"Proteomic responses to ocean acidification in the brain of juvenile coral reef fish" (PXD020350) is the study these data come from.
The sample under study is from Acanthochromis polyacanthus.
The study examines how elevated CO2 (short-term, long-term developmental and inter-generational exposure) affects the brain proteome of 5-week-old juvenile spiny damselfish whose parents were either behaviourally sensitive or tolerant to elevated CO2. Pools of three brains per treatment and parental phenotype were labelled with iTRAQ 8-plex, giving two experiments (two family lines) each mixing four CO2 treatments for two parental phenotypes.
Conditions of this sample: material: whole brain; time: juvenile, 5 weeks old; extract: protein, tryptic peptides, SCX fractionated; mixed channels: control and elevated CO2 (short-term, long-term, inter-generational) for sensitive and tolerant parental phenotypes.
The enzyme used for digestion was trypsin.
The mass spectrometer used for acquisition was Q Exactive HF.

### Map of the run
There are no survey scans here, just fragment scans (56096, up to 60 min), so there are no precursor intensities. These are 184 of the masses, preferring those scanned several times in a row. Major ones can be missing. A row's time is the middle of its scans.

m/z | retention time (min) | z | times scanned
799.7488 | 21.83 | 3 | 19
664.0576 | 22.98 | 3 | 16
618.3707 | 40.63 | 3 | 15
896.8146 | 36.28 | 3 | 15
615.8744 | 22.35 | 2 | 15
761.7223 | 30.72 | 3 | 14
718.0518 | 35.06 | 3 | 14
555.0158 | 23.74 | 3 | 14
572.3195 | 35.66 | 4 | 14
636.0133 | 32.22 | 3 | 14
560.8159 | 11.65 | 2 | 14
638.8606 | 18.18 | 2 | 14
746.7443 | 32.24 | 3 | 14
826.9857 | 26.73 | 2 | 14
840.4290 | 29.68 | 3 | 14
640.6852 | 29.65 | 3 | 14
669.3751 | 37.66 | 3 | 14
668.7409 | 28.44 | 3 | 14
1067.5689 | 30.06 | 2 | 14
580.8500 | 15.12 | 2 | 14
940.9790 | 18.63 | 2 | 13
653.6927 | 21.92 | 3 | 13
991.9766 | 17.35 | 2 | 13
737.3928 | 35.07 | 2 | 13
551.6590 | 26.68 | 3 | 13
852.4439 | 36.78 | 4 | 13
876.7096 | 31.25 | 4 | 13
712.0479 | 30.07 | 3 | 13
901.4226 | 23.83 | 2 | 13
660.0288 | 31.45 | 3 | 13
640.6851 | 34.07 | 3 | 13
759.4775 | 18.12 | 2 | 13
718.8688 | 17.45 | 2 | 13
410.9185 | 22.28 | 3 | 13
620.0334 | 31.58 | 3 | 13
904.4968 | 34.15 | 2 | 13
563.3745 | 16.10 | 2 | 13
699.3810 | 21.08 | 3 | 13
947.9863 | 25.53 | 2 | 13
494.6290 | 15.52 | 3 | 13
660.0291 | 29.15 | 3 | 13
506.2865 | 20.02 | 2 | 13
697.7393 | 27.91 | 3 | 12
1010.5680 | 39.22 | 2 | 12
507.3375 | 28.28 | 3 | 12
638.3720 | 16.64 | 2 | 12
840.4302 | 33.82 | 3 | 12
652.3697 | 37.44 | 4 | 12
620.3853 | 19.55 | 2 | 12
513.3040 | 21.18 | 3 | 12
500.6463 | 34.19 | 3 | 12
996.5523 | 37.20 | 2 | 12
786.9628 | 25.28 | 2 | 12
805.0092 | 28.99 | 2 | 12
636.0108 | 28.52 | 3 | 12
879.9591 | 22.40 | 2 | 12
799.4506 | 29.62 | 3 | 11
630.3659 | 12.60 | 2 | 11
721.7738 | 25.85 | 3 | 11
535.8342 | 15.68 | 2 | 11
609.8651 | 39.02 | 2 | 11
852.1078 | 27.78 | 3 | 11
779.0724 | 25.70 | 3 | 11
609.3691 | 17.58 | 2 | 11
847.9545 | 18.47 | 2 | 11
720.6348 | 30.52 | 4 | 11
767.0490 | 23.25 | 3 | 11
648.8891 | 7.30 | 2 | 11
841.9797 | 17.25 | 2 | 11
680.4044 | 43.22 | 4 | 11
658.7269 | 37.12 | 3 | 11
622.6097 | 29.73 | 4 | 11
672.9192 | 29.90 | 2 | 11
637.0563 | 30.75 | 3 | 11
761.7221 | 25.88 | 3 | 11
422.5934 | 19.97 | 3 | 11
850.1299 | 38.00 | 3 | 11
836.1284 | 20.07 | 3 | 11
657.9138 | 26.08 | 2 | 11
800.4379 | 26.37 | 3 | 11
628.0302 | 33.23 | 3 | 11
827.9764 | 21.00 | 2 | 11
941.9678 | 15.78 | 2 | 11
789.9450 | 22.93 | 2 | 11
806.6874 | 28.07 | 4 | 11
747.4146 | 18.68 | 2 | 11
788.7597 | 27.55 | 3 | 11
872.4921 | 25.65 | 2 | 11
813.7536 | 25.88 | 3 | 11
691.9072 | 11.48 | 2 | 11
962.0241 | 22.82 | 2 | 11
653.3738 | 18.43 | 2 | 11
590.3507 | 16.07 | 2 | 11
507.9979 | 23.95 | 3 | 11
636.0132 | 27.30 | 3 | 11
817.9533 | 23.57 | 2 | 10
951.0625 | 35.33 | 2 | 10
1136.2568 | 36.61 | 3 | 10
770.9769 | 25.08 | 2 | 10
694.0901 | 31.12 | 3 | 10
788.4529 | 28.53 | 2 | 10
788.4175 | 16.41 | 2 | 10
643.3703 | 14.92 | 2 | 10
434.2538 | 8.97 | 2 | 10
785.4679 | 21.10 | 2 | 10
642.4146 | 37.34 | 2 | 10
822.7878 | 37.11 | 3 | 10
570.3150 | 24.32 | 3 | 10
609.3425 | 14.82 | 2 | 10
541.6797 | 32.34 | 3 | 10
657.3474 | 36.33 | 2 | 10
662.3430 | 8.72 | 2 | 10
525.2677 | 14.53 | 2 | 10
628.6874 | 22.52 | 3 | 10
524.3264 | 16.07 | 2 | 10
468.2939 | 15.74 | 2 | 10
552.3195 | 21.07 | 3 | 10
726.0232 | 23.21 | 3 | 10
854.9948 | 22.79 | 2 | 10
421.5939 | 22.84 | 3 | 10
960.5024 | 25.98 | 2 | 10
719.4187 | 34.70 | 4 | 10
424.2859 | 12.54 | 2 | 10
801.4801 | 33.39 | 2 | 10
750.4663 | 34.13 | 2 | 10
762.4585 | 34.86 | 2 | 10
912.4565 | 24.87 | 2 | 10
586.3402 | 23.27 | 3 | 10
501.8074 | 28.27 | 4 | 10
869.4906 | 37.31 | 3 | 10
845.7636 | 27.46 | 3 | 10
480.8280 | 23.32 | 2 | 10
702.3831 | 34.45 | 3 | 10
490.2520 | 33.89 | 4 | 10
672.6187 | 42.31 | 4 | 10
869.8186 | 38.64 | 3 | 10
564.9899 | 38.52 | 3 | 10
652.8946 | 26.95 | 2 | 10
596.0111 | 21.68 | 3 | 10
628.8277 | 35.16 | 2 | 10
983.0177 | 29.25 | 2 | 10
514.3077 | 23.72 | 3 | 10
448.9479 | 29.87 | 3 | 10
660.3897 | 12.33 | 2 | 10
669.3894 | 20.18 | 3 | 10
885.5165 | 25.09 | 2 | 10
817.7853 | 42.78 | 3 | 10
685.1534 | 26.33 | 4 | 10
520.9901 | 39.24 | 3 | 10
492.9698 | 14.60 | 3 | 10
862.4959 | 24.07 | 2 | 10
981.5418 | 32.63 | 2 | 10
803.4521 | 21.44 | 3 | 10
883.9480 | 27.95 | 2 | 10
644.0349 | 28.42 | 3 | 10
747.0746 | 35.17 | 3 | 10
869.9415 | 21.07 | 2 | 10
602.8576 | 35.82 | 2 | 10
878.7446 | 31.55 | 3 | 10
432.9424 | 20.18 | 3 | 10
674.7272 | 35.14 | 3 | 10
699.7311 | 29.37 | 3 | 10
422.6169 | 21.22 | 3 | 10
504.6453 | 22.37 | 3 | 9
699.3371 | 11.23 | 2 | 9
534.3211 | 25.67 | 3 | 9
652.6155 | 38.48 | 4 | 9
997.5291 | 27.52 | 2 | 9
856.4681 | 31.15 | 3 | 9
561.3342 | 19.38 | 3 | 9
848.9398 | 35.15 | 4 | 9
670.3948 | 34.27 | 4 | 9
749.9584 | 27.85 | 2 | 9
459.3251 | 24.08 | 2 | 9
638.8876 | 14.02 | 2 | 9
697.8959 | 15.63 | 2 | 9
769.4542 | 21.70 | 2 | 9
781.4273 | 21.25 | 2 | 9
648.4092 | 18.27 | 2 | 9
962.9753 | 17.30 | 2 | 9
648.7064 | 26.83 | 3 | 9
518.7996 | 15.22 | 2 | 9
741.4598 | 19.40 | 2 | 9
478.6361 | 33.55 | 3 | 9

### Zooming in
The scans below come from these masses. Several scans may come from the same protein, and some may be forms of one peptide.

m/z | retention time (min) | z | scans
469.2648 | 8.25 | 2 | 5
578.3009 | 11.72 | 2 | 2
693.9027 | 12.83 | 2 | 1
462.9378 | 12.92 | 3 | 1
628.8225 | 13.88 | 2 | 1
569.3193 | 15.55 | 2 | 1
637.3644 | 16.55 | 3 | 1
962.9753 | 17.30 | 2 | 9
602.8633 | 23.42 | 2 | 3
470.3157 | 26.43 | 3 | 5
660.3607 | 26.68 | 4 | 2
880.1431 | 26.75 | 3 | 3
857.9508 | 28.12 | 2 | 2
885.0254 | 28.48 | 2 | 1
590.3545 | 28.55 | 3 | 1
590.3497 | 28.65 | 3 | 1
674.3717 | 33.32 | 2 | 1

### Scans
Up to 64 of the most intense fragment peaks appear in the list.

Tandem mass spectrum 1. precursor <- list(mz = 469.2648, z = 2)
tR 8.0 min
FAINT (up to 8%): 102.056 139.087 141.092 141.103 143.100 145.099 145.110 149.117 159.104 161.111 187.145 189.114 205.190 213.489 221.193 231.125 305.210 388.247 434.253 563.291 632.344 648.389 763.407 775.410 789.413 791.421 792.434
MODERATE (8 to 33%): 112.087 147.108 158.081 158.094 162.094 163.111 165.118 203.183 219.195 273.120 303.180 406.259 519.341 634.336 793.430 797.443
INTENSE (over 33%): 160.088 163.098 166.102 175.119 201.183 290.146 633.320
Identified fragments: -
Candidates: no peptide assigned

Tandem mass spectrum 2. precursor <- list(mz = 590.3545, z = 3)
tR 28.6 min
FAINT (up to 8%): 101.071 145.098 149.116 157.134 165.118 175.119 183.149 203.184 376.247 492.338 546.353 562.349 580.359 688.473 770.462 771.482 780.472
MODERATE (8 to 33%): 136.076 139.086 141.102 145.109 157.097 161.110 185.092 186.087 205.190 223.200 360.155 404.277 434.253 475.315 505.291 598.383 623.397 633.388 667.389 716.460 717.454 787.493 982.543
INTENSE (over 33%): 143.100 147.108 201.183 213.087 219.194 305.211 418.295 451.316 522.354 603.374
Identified fragments:
451.316	y1 +K[iTRAQ8plex]
522.354	y2 +A
623.397	y3 +T
770.462	y4 +F
982.543	y6 +PD
418.295	b1 +[iTRAQ8plex]-I
475.315	b2 +G
603.374	b3 +Q
716.460	b4 +L
787.493	b5 +A
360.155	int. PDF
101.071	imm. Q
305.211	tag ion
Candidates:
1. [iTRAQ8plex]-IGQLAPDFTAK[iTRAQ8plex] (99%)
Protein: Peroxiredoxin-1 (A0A3Q1GHG5)

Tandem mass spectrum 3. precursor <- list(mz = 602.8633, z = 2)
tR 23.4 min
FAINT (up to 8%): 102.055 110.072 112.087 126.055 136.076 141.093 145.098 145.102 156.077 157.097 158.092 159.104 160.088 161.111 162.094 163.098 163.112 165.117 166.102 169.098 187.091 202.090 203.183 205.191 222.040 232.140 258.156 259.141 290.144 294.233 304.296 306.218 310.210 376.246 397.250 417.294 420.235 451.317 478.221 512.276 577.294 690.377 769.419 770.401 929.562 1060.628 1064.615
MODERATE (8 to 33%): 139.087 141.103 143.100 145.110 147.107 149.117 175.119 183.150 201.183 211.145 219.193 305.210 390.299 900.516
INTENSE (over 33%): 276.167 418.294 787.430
Identified fragments:
175.119	y1 +R
276.167	y2 +T
478.221	y4 +SD
577.294	y5 +V
690.377	y6 +L
787.430	y7 +P
418.294	b1 +[iTRAQ8plex]-I
929.562	b6
158.092	y1-17
258.156	y2-18
259.141	y2-17
769.419	y7-18
770.401	y7-17
390.299	a1
183.150	int. PL-28
211.145	int. PL
310.210	int. PLV
112.087	imm. R-17
305.210	tag ion
Candidates:
1. [iTRAQ8plex]-IPLVSDTR (99%)
Protein: Peroxiredoxin-1 (A0A3Q1GHG5)

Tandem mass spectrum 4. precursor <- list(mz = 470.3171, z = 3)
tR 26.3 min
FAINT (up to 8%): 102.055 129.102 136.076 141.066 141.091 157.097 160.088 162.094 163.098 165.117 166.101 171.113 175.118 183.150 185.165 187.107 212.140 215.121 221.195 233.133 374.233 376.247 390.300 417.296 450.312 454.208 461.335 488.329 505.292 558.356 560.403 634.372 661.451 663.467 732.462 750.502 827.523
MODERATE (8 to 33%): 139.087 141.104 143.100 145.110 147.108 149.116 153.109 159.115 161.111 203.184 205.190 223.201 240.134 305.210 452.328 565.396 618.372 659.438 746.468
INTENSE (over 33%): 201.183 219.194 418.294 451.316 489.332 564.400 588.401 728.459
Identified fragments:
451.316	y1 +K[iTRAQ8plex]
564.400	y2 +L
663.467	y3 +V
750.502	y4 +S
418.294	b1 +[iTRAQ8plex]-I
489.332	b2 +A
588.401	b3 +V
659.438	b4 +A
746.468	b5 +S
728.459	b5-18
827.523	b6-18
390.300	a1
461.335	a2
560.403	a3
171.113	int. AV
187.107	int. SV
305.210	tag ion
Candidates:
1. [iTRAQ8plex]-IAVASVLK[iTRAQ8plex] (99%)
Protein: Tetraspanin (A0A3Q1H4M6)

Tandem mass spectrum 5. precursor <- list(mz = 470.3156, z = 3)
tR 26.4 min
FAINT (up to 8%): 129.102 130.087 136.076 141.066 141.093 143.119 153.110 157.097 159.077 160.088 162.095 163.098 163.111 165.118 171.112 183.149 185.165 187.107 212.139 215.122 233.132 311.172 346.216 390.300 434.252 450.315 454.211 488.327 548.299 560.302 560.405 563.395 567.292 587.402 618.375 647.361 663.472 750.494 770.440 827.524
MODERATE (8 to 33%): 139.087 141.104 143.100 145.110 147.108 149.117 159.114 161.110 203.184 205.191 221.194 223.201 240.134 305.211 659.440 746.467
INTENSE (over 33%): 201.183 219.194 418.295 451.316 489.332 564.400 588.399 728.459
The same precursor as scan 4 and at about the same time. Recurring here: that scan's b2, b3, b4, b5, y1, y2, y3 and y4.
Identified fragments:
451.316	y1 +K[iTRAQ8plex]
564.400	y2 +L
663.472	y3 +V
750.494	y4 +S
418.295	b1 +[iTRAQ8plex]-I
489.332	b2 +A
588.399	b3 +V
659.440	b4 +A
746.467	b5 +S
728.459	b5-18
827.524	b6-18
390.300	a1
560.405	a3
141.066	int. AS-18
143.119	int. AV-28
159.077	int. AS
171.112	int. AV
187.107	int. SV
305.211	tag ion
Candidates:
1. [iTRAQ8plex]-IAVASVLK[iTRAQ8plex] (99%)
Protein: Tetraspanin (A0A3Q1H4M6)

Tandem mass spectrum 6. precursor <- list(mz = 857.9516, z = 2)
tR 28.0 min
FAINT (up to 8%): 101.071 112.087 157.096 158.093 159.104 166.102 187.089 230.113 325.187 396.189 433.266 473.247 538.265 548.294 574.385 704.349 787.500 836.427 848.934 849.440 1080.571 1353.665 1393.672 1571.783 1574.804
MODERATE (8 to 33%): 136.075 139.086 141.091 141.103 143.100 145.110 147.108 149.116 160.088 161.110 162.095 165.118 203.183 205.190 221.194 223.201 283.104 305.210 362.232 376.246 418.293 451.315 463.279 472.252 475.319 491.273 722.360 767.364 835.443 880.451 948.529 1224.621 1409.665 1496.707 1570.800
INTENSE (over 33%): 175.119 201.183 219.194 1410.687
Identified fragments:
175.119	y1 +R
538.265	y4 +FTD
767.364	y6 +TQ
880.451	y7 +L
1080.571	y9 +SI
1224.621	y11 +GS
1353.665	y12 +E
362.232	b1 +[iTRAQ8plex]-G
491.273	b2 +E
548.294	b3 +G
722.360	b5 +SS
835.443	b6 +I
948.529	b7 +L
158.093	y1-17
704.349	b5-18
463.279	a2
848.934	p-18^2
849.440	p-17^2
101.071	imm. Q
112.087	imm. R-17
305.210	tag ion
Candidates:
1. [iTRAQ8plex]-GEGSSILTQFTDR (99%)
Protein: Tetraspanin (A0A3Q1H4M6)

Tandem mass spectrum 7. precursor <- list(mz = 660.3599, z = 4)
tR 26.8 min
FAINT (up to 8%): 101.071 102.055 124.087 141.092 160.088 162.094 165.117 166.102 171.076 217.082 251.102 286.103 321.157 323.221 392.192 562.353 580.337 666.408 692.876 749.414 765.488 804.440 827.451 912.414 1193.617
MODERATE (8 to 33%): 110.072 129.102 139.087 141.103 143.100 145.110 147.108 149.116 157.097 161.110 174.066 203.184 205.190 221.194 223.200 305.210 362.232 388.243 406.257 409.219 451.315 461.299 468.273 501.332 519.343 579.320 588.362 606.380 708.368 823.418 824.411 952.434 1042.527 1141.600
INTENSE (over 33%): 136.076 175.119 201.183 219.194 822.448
Identified fragments:
175.119	y1 +R
409.219	y3 +AY
579.320	y5 +GI
708.368	y6 +E
952.434	y8 +ED
692.876	y9^2 +K[iTRAQ8plex]
749.414	y10^2 +L
827.451	y12^2 +GV
406.257	b1 +[iTRAQ8plex]-T
519.343	b2 +I
606.380	b3 +S
822.448	b5 +TD
1042.527	b7 +YG
1141.600	b8 +V
321.157	y2-17
392.192	y3-17
501.332	b2-18
588.362	b3-18
804.440	b5-18
129.102	int. GV-28
157.097	int. GV
217.082	int. TD
562.353	int. K[iTRAQ8plex]E
102.055	imm. E
136.076	imm. Y
305.210	tag ion
Candidates:
1. [iTRAQ8plex]-TISTDYGVLK[iTRAQ8plex]EDEGIAYR (99%)
Protein: Peroxiredoxin-1 (A0A3Q1GHG5)

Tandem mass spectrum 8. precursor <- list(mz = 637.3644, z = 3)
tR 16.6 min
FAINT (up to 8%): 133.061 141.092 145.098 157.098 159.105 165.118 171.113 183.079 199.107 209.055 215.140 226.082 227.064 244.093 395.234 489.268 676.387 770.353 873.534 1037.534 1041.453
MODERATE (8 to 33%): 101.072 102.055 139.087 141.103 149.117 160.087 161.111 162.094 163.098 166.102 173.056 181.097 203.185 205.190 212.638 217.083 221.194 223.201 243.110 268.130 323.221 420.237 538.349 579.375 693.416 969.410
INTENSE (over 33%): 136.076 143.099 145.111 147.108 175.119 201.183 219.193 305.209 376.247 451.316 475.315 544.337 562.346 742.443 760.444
Identified fragments:
451.316	y1 +K[iTRAQ8plex]
579.375	y2 +Q
693.416	y3 +N
376.247	b1 +[iTRAQ8plex]-A
475.315	b2 +V
562.346	b3 +S
760.444	b5 +PT
873.534	b6 +L
676.387	y3-17
544.337	b3-18
101.072	imm. Q
305.209	tag ion
Candidates:
1. [iTRAQ8plex]-AVSPTLTDQNQK[iTRAQ8plex] (99%)
Protein: Tetraspanin (A0A3Q1H4M6)

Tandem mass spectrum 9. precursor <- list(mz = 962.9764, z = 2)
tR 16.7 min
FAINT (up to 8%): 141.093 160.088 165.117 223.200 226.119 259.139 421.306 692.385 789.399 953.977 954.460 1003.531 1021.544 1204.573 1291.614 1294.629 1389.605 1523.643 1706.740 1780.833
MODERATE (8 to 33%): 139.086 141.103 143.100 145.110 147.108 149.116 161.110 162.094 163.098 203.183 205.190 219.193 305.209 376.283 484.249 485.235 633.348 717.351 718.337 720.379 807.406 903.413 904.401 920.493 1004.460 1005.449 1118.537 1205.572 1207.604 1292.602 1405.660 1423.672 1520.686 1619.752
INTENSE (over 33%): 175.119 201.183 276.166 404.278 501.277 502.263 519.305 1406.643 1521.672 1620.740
Identified fragments: -
Candidates: unknown
Several fragments fit a peptide of similar m/z: [iTRAQ8plex]-VDNSSLTGESEPQTR, charge 2, m/z 962.48; its peaks: y1 175.119, y2 276.166, y4 501.277, b2 519.305, b3 633.348, y6 717.351, b4 720.379, y8 903.413, b6 920.493, y9 1004.460, b7 1021.544, y11 1204.573, b9 1207.604, y12 1291.614, y13 1405.660, y14 1520.686

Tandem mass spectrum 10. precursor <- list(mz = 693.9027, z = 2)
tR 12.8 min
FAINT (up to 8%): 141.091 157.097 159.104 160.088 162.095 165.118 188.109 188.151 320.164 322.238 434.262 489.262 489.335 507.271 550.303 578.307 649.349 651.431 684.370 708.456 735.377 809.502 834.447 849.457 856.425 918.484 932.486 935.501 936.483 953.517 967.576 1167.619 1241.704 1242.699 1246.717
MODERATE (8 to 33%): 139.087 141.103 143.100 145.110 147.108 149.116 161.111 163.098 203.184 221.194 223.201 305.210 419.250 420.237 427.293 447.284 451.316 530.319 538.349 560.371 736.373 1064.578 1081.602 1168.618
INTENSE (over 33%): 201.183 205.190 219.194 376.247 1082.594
Identified fragments:
451.316	y1 +K[iTRAQ8plex]
538.349	y2 +S
651.431	y3 +L
708.456	y4 +G
809.502	y5 +T
967.576	y7 +SA
420.237	b1 +[iTRAQ8plex]-D
507.271	b2 +S
578.307	b3 +A
736.373	b5 +TG
849.457	b6 +L
936.483	b7 +S
489.262	b2-18
918.484	b7-18
305.210	tag ion
Candidates:
1. [iTRAQ8plex]-DSATGLSK[iTRAQ8plex] (90%)
Protein: Splicing factor U2AF subunit (A0A3Q1FT89)

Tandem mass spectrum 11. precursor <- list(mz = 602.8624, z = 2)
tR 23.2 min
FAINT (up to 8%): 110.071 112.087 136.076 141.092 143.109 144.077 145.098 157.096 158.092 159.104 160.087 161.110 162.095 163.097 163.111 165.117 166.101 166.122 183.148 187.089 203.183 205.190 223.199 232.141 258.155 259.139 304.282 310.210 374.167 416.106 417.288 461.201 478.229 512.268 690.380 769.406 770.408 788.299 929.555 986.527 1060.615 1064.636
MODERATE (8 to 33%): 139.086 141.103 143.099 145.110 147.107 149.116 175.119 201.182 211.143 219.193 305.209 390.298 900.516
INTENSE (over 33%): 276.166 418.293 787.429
The same precursor as scan 3 and at about the same time. The peaks in common include scan 3's b1, b6, y1, y2, y4, y6 and y7.
Identified fragments:
175.119	y1 +R
276.166	y2 +T
478.229	y4 +SD
690.380	y6 +LV
787.429	y7 +P
418.293	b1 +[iTRAQ8plex]-I
929.555	b6
158.092	y1-17
258.155	y2-18
259.139	y2-17
374.167	y3-17
461.201	y4-17
769.406	y7-18
770.408	y7-17
390.298	a1
183.148	int. PL-28
211.143	int. PL
310.210	int. PLV
512.268	int. PLVSD
112.087	imm. R-17
305.209	tag ion
Candidates:
1. [iTRAQ8plex]-IPLVSDTR (98%)
Protein: Peroxiredoxin-1 (A0A3Q1GHG5)

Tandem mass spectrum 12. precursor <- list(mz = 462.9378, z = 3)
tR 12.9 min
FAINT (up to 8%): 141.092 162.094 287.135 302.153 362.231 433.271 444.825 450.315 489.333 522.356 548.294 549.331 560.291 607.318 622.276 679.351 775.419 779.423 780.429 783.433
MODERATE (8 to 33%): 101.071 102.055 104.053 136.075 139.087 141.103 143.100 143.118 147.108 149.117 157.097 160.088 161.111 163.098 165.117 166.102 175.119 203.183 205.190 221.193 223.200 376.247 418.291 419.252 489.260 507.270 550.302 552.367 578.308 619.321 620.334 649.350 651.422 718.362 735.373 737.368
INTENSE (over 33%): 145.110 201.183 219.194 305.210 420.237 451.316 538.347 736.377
Same neutral mass as scan 10, at another charge and at about the same time. Shared peaks include that scan's b1, b2, b3, b5, y1, y2 and y3.
Identified fragments:
451.316	y1 +K[iTRAQ8plex]
538.347	y2 +S
651.422	y3 +L
420.237	b1 +[iTRAQ8plex]-D
507.270	b2 +S
578.308	b3 +A
679.351	b4 +T
736.377	b5 +G
489.260	b2-18
560.291	b3-18
718.362	b5-18
550.302	a3
305.210	tag ion
Candidates:
1. [iTRAQ8plex]-DSATGLSK[iTRAQ8plex] (99%)
Protein: Splicing factor U2AF subunit (A0A3Q1FT89)

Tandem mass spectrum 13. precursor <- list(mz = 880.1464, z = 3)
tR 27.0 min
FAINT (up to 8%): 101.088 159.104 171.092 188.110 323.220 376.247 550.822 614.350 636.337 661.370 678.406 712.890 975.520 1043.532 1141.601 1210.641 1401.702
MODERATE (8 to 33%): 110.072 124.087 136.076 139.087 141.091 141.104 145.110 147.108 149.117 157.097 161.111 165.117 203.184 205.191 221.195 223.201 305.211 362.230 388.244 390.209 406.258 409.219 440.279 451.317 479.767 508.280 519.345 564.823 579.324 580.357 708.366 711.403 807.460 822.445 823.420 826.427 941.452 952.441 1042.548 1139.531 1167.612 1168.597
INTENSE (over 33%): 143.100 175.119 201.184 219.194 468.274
The same neutral mass as scan 7, at another charge and at about the same time. The peaks in common include scan 7's b5, b7, b8, y1, y3, y5, y6 and y8.
Identified fragments:
175.119	y1 +R
409.219	y3 +AY
579.324	y5 +GI
708.366	y6 +E
952.441	y8 +ED
406.258	b1 +[iTRAQ8plex]-T
519.345	b2 +I
822.445	b5 +STD
1042.548	b7 +YG
1141.601	b8 +V
136.076	imm. Y
305.211	tag ion
Candidates:
1. [iTRAQ8plex]-TISTDYGVLK[iTRAQ8plex]EDEGIAYR (99%)
Protein: Peroxiredoxin-1 (A0A3Q1GHG5)

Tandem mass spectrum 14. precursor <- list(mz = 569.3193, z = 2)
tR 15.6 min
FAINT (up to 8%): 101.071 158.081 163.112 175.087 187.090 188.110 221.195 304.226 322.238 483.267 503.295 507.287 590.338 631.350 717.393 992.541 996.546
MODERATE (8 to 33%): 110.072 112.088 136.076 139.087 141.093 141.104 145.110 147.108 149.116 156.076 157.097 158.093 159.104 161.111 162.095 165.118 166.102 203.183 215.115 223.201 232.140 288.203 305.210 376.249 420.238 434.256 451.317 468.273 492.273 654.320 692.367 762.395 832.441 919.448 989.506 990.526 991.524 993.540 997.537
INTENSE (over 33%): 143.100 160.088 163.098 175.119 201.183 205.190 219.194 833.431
Identified fragments:
175.119	y1 +R
232.140	y2 +G
503.295	y5 +GLT
631.350	y6 +Q
762.395	y7 +M
376.249	b1 +[iTRAQ8plex]-A
507.287	b2 +M
692.367	b4 +QG
158.093	y1-17
215.115	y2-17
101.071	imm. Q
112.088	imm. R-17
305.210	tag ion
Candidates:
1. [iTRAQ8plex]-AMQGLTGR (99%)
Protein: Splicing factor U2AF subunit (A0A3Q1FT89)

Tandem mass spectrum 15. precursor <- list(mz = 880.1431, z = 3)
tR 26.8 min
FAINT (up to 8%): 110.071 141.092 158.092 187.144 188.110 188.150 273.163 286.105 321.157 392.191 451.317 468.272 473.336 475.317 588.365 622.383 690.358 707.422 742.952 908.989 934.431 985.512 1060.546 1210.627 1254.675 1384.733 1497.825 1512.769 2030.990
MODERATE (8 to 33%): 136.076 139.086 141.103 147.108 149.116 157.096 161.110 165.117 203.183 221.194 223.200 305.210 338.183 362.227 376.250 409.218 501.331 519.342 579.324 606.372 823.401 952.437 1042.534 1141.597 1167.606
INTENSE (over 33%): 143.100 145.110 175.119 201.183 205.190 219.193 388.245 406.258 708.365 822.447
The same neutral mass as scan 7, at another charge and at about the same time. Recurring here: that scan's b5, b7, b8, y1, y3, y5, y6 and y8.
Identified fragments:
175.119	y1 +R
338.183	y2 +Y
409.218	y3 +A
579.324	y5 +GI
708.365	y6 +E
823.401	y7 +D
952.437	y8 +E
1384.733	y9 +K[iTRAQ8plex]
1497.825	y10 +L
908.989	y13^2 +YGV
1060.546	y16^2 +STD
406.258	b1 +[iTRAQ8plex]-T
519.342	b2 +I
606.372	b3 +S
707.422	b4 +T
822.447	b5 +D
985.512	b6 +Y
1042.534	b7 +G
1141.597	b8 +V
1254.675	b9 +L
158.092	y1-17
321.157	y2-17
392.191	y3-17
690.358	y6-18
934.431	y8-18
501.331	b2-18
588.365	b3-18
157.096	int. GV
136.076	imm. Y
305.210	tag ion
Candidates:
1. [iTRAQ8plex]-TISTDYGVLK[iTRAQ8plex]EDEGIAYR (99%)
Protein: Peroxiredoxin-1 (A0A3Q1GHG5)

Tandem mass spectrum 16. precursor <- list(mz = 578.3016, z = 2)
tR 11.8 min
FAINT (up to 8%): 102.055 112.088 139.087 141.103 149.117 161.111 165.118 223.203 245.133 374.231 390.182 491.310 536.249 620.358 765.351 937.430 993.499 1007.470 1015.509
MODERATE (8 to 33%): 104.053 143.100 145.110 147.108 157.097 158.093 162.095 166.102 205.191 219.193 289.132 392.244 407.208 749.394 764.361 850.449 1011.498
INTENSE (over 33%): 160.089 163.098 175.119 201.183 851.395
Identified fragments:
175.119	y1 +R
407.208	y3 +TM
536.249	y4 +E
764.361	y6 +VE
392.244	b1 +[iTRAQ8plex]-S
491.310	b2 +V
620.358	b3 +E
749.394	b4 +E
850.449	b5 +T
158.093	y1-17
289.132	y2-17
390.182	y3-17
102.055	imm. E
104.053	imm. M
112.088	imm. R-17
Candidates:
1. [iTRAQ8plex]-SVEETMR (99%)
Protein: Peroxiredoxin-1 (A0A3Q1GHG5)

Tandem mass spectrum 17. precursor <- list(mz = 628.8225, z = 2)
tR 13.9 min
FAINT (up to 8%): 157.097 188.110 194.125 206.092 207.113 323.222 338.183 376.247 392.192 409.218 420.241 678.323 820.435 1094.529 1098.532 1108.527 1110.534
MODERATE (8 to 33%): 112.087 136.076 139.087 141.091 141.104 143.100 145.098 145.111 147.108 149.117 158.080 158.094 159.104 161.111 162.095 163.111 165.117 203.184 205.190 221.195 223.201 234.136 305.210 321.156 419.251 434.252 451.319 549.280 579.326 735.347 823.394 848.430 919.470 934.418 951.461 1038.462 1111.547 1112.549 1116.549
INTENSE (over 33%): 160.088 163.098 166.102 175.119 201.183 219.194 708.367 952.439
Against scan 15, the neutral mass is about 1381.78 Da lighter. Shared peaks include that scan's y1, y2, y3, y5, y6 and y7.
Identified fragments:
175.119	y1 +R
338.183	y2 +Y
409.218	y3 +A
579.326	y5 +GI
708.367	y6 +E
823.394	y7 +D
434.252	b1 +[iTRAQ8plex]-E
549.280	b2 +D
678.323	b3 +E
735.347	b4 +G
848.430	b5 +I
919.470	b6 +A
158.094	y1-17
321.156	y2-17
392.192	y3-17
820.435	a5
112.087	imm. R-17
136.076	imm. Y
305.210	tag ion
Candidates:
1. [iTRAQ8plex]-EDEGIAYR (99%)
Protein: Peroxiredoxin-1 (A0A3Q1GHG5)

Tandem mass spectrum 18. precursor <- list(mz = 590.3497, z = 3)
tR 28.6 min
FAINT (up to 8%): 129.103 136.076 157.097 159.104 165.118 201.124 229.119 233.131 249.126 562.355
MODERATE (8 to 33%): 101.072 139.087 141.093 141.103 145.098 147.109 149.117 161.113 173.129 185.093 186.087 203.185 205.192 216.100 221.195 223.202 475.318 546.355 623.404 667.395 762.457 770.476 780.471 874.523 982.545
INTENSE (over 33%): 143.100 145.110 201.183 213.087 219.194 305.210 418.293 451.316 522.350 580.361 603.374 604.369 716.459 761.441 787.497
The same precursor as scan 2 and at about the same time. Shared peaks include scan 2's b3, b4, b5, y1, y2, y3, y4 and y6.
Identified fragments:
451.316	y1 +K[iTRAQ8plex]
522.350	y2 +A
623.404	y3 +T
770.476	y4 +F
982.545	y6 +PD
418.293	b1 +[iTRAQ8plex]-I
475.318	b2 +G
603.374	b3 +Q
716.459	b4 +L
787.497	b5 +A
101.072	imm. Q
305.210	tag ion
Candidates:
1. [iTRAQ8plex]-IGQLAPDFTAK[iTRAQ8plex] (99%)
Protein: Peroxiredoxin-1 (A0A3Q1GHG5)

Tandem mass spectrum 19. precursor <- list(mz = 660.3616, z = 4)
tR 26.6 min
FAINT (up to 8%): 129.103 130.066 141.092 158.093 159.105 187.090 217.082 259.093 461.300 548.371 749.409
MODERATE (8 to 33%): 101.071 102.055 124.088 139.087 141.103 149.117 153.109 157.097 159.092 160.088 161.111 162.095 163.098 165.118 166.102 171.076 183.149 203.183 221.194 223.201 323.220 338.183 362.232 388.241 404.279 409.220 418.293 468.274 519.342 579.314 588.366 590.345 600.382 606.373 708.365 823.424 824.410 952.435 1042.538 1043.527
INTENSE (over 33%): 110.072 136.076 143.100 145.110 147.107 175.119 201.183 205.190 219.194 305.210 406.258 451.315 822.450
The same neutral mass as scan 13, in a different charge state and at about the same time. Shared peaks include that scan's b2, b5, b7, y1, y3, y5, y6 and y8.
Identified fragments:
175.119	y1 +R
338.183	y2 +Y
409.220	y3 +A
579.314	y5 +GI
708.365	y6 +E
952.435	y8 +ED
749.409	y10^2 +LK[iTRAQ8plex]
406.258	b1 +[iTRAQ8plex]-T
519.342	b2 +I
606.373	b3 +S
822.450	b5 +TD
1042.538	b7 +YG
158.093	y1-17
588.366	b3-18
102.055	imm. E
136.076	imm. Y
305.210	tag ion
Candidates:
1. [iTRAQ8plex]-TISTDYGVLK[iTRAQ8plex]EDEGIAYR (99%)
Protein: Peroxiredoxin-1 (A0A3Q1GHG5)

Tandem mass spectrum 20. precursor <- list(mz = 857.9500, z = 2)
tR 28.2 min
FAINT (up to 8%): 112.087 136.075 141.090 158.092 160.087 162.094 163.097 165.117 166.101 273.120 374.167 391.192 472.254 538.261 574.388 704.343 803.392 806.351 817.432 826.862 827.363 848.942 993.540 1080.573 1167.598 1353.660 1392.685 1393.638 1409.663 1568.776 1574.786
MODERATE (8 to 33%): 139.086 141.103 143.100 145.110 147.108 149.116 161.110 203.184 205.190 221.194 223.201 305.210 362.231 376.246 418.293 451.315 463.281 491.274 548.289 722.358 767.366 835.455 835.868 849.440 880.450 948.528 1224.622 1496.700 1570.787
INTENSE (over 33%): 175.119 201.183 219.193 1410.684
The same precursor as scan 6 and at about the same time. Shared peaks include that scan's b7, y1, y4, y6, y7, y9, y11 and y12.
Identified fragments:
175.119	y1 +R
391.192	y3 +TD
538.261	y4 +F
767.366	y6 +TQ
880.450	y7 +L
993.540	y8 +I
1080.573	y9 +S
1167.598	y10 +S
1224.622	y11 +G
1353.660	y12 +E
362.231	b1 +[iTRAQ8plex]-G
491.274	b2 +E
722.358	b5 +GSS
835.455	b6 +I
948.528	b7 +L
158.092	y1-17
273.120	y2-17
374.167	y3-17
704.343	b5-18
817.432	b6-18
463.281	a2
848.942	p-18^2
849.440	p-17^2
112.087	imm. R-17
305.210	tag ion
Candidates:
1. [iTRAQ8plex]-GEGSSILTQFTDR (99%)
Protein: Tetraspanin (A0A3Q1H4M6)

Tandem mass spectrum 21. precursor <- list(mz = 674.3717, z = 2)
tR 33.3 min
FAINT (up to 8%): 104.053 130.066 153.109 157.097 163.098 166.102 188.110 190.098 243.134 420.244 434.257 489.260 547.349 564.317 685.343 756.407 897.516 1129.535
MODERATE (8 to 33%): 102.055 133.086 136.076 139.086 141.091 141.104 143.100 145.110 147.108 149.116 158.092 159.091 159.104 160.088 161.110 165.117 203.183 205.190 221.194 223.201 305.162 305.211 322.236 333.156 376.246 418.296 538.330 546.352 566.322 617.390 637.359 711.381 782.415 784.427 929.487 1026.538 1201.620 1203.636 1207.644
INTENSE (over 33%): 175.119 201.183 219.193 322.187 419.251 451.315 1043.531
Identified fragments:
175.119	y1 +R
322.187	y2 +F
564.317	y4 +LE
711.381	y5 +F
782.415	y6 +A
929.487	y7 +F
419.251	b1 +[iTRAQ8plex]-N
566.322	b2 +F
637.359	b3 +A
784.427	b4 +F
897.516	b5 +L
158.092	y1-17
305.162	y2-17
538.330	a2
102.055	imm. E
305.211	tag ion
Candidates:
1. [iTRAQ8plex]-NFAFLEFR (99%)
Protein: Splicing factor U2AF subunit (A0A3Q1FT89)

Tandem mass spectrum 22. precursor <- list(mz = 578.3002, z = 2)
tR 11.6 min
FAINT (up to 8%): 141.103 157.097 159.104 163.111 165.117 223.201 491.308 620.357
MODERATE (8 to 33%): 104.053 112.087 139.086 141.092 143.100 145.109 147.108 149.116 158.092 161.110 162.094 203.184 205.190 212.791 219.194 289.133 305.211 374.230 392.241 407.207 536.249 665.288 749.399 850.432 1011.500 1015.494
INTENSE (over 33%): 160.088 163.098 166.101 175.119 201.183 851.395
Same precursor as scan 16 and at about the same time. The peaks in common include scan 16's b1, b2, b3, b4, b5, y1, y3 and y4.
Identified fragments:
175.119	y1 +R
407.207	y3 +TM
536.249	y4 +E
665.288	y5 +E
392.241	b1 +[iTRAQ8plex]-S
491.308	b2 +V
620.357	b3 +E
749.399	b4 +E
850.432	b5 +T
158.092	y1-17
289.133	y2-17
104.053	imm. M
112.087	imm. R-17
305.211	tag ion
Candidates:
1. [iTRAQ8plex]-SVEETMR (99%)
Protein: Peroxiredoxin-1 (A0A3Q1GHG5)

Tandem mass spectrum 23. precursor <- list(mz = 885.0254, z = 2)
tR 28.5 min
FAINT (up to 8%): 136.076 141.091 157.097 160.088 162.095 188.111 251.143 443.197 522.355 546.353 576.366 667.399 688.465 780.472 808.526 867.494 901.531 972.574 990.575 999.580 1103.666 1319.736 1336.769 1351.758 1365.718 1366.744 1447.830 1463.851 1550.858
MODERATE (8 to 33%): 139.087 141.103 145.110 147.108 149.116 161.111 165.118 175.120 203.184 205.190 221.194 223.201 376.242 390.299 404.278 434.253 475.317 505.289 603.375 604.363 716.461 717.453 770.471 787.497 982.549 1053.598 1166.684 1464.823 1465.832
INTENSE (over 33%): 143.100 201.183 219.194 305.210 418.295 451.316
Same neutral mass as scan 2, at another charge and at about the same time. Recurring here: that scan's b2, b3, b4, b5, y1, y2, y4 and y6.
Identified fragments:
451.316	y1 +K[iTRAQ8plex]
522.355	y2 +A
770.471	y4 +FT
982.549	y6 +PD
1053.598	y7 +A
1166.684	y8 +L
1351.758	y10 +GQ
418.295	b1 +[iTRAQ8plex]-I
475.317	b2 +G
603.375	b3 +Q
716.461	b4 +L
787.497	b5 +A
999.580	b7 +PD
867.494	y5-18
434.253	y5-18^2
390.299	a1
688.465	a4
305.210	tag ion
Candidates:
1. [iTRAQ8plex]-IGQLAPDFTAK[iTRAQ8plex] (99%)
Protein: Peroxiredoxin-1 (A0A3Q1GHG5)
Likely co-fragmented peptide: [iTRAQ8plex]-EAVLTTALSEK[iTRAQ8plex], charge 2, m/z 885.52; its peaks: b2 505.289, b3 604.363, y4 780.472, b7 990.575, b8 1103.666, b10 1319.736

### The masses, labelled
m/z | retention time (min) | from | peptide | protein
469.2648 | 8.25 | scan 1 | no label | -
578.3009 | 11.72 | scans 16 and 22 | [iTRAQ8plex]-SVEETMR | Peroxiredoxin-1 (A0A3Q1GHG5)
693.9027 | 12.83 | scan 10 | [iTRAQ8plex]-DSATGLSK[iTRAQ8plex] | Splicing factor U2AF subunit (A0A3Q1FT89)
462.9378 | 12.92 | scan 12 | [iTRAQ8plex]-DSATGLSK[iTRAQ8plex] | Splicing factor U2AF subunit (A0A3Q1FT89)
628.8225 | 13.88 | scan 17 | [iTRAQ8plex]-EDEGIAYR | Peroxiredoxin-1 (A0A3Q1GHG5)
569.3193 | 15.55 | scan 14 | [iTRAQ8plex]-AMQGLTGR | Splicing factor U2AF subunit (A0A3Q1FT89)
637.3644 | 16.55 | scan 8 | [iTRAQ8plex]-AVSPTLTDQNQK[iTRAQ8plex] | Tetraspanin (A0A3Q1H4M6)
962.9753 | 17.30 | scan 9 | no label | -
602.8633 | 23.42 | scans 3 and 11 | [iTRAQ8plex]-IPLVSDTR | Peroxiredoxin-1 (A0A3Q1GHG5)
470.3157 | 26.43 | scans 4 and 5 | [iTRAQ8plex]-IAVASVLK[iTRAQ8plex] | Tetraspanin (A0A3Q1H4M6)
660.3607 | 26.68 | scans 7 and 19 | [iTRAQ8plex]-TISTDYGVLK[iTRAQ8plex]EDEGIAYR | Peroxiredoxin-1 (A0A3Q1GHG5)
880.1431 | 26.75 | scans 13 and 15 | [iTRAQ8plex]-TISTDYGVLK[iTRAQ8plex]EDEGIAYR | Peroxiredoxin-1 (A0A3Q1GHG5)
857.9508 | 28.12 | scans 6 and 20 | [iTRAQ8plex]-GEGSSILTQFTDR | Tetraspanin (A0A3Q1H4M6)
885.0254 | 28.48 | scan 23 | [iTRAQ8plex]-IGQLAPDFTAK[iTRAQ8plex] | Peroxiredoxin-1 (A0A3Q1GHG5)
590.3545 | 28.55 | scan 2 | [iTRAQ8plex]-IGQLAPDFTAK[iTRAQ8plex] | Peroxiredoxin-1 (A0A3Q1GHG5)
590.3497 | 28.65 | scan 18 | [iTRAQ8plex]-IGQLAPDFTAK[iTRAQ8plex] | Peroxiredoxin-1 (A0A3Q1GHG5)
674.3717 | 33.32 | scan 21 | [iTRAQ8plex]-NFAFLEFR | Splicing factor U2AF subunit (A0A3Q1FT89)

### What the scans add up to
- Scans 2, 3, 7, 11, 13, 15, 16, 17, 18, 19, 22 and 23: 5 peptides of Peroxiredoxin-1 (A0A3Q1GHG5). These scans cover residues 8-18, 102-109, 111-128 and 152-158 of its 198 residues.
- Scans 4, 5, 6, 8 and 20: 3 peptides of Tetraspanin (A0A3Q1H4M6). These scans cover residues 118-137 and 149-161 of its 223 residues.
- Scans 10, 12, 14 and 21: 3 peptides of Splicing factor U2AF subunit (A0A3Q1FT89). These scans cover residues 32-39, 145-152 and 293-300 of its 323 residues.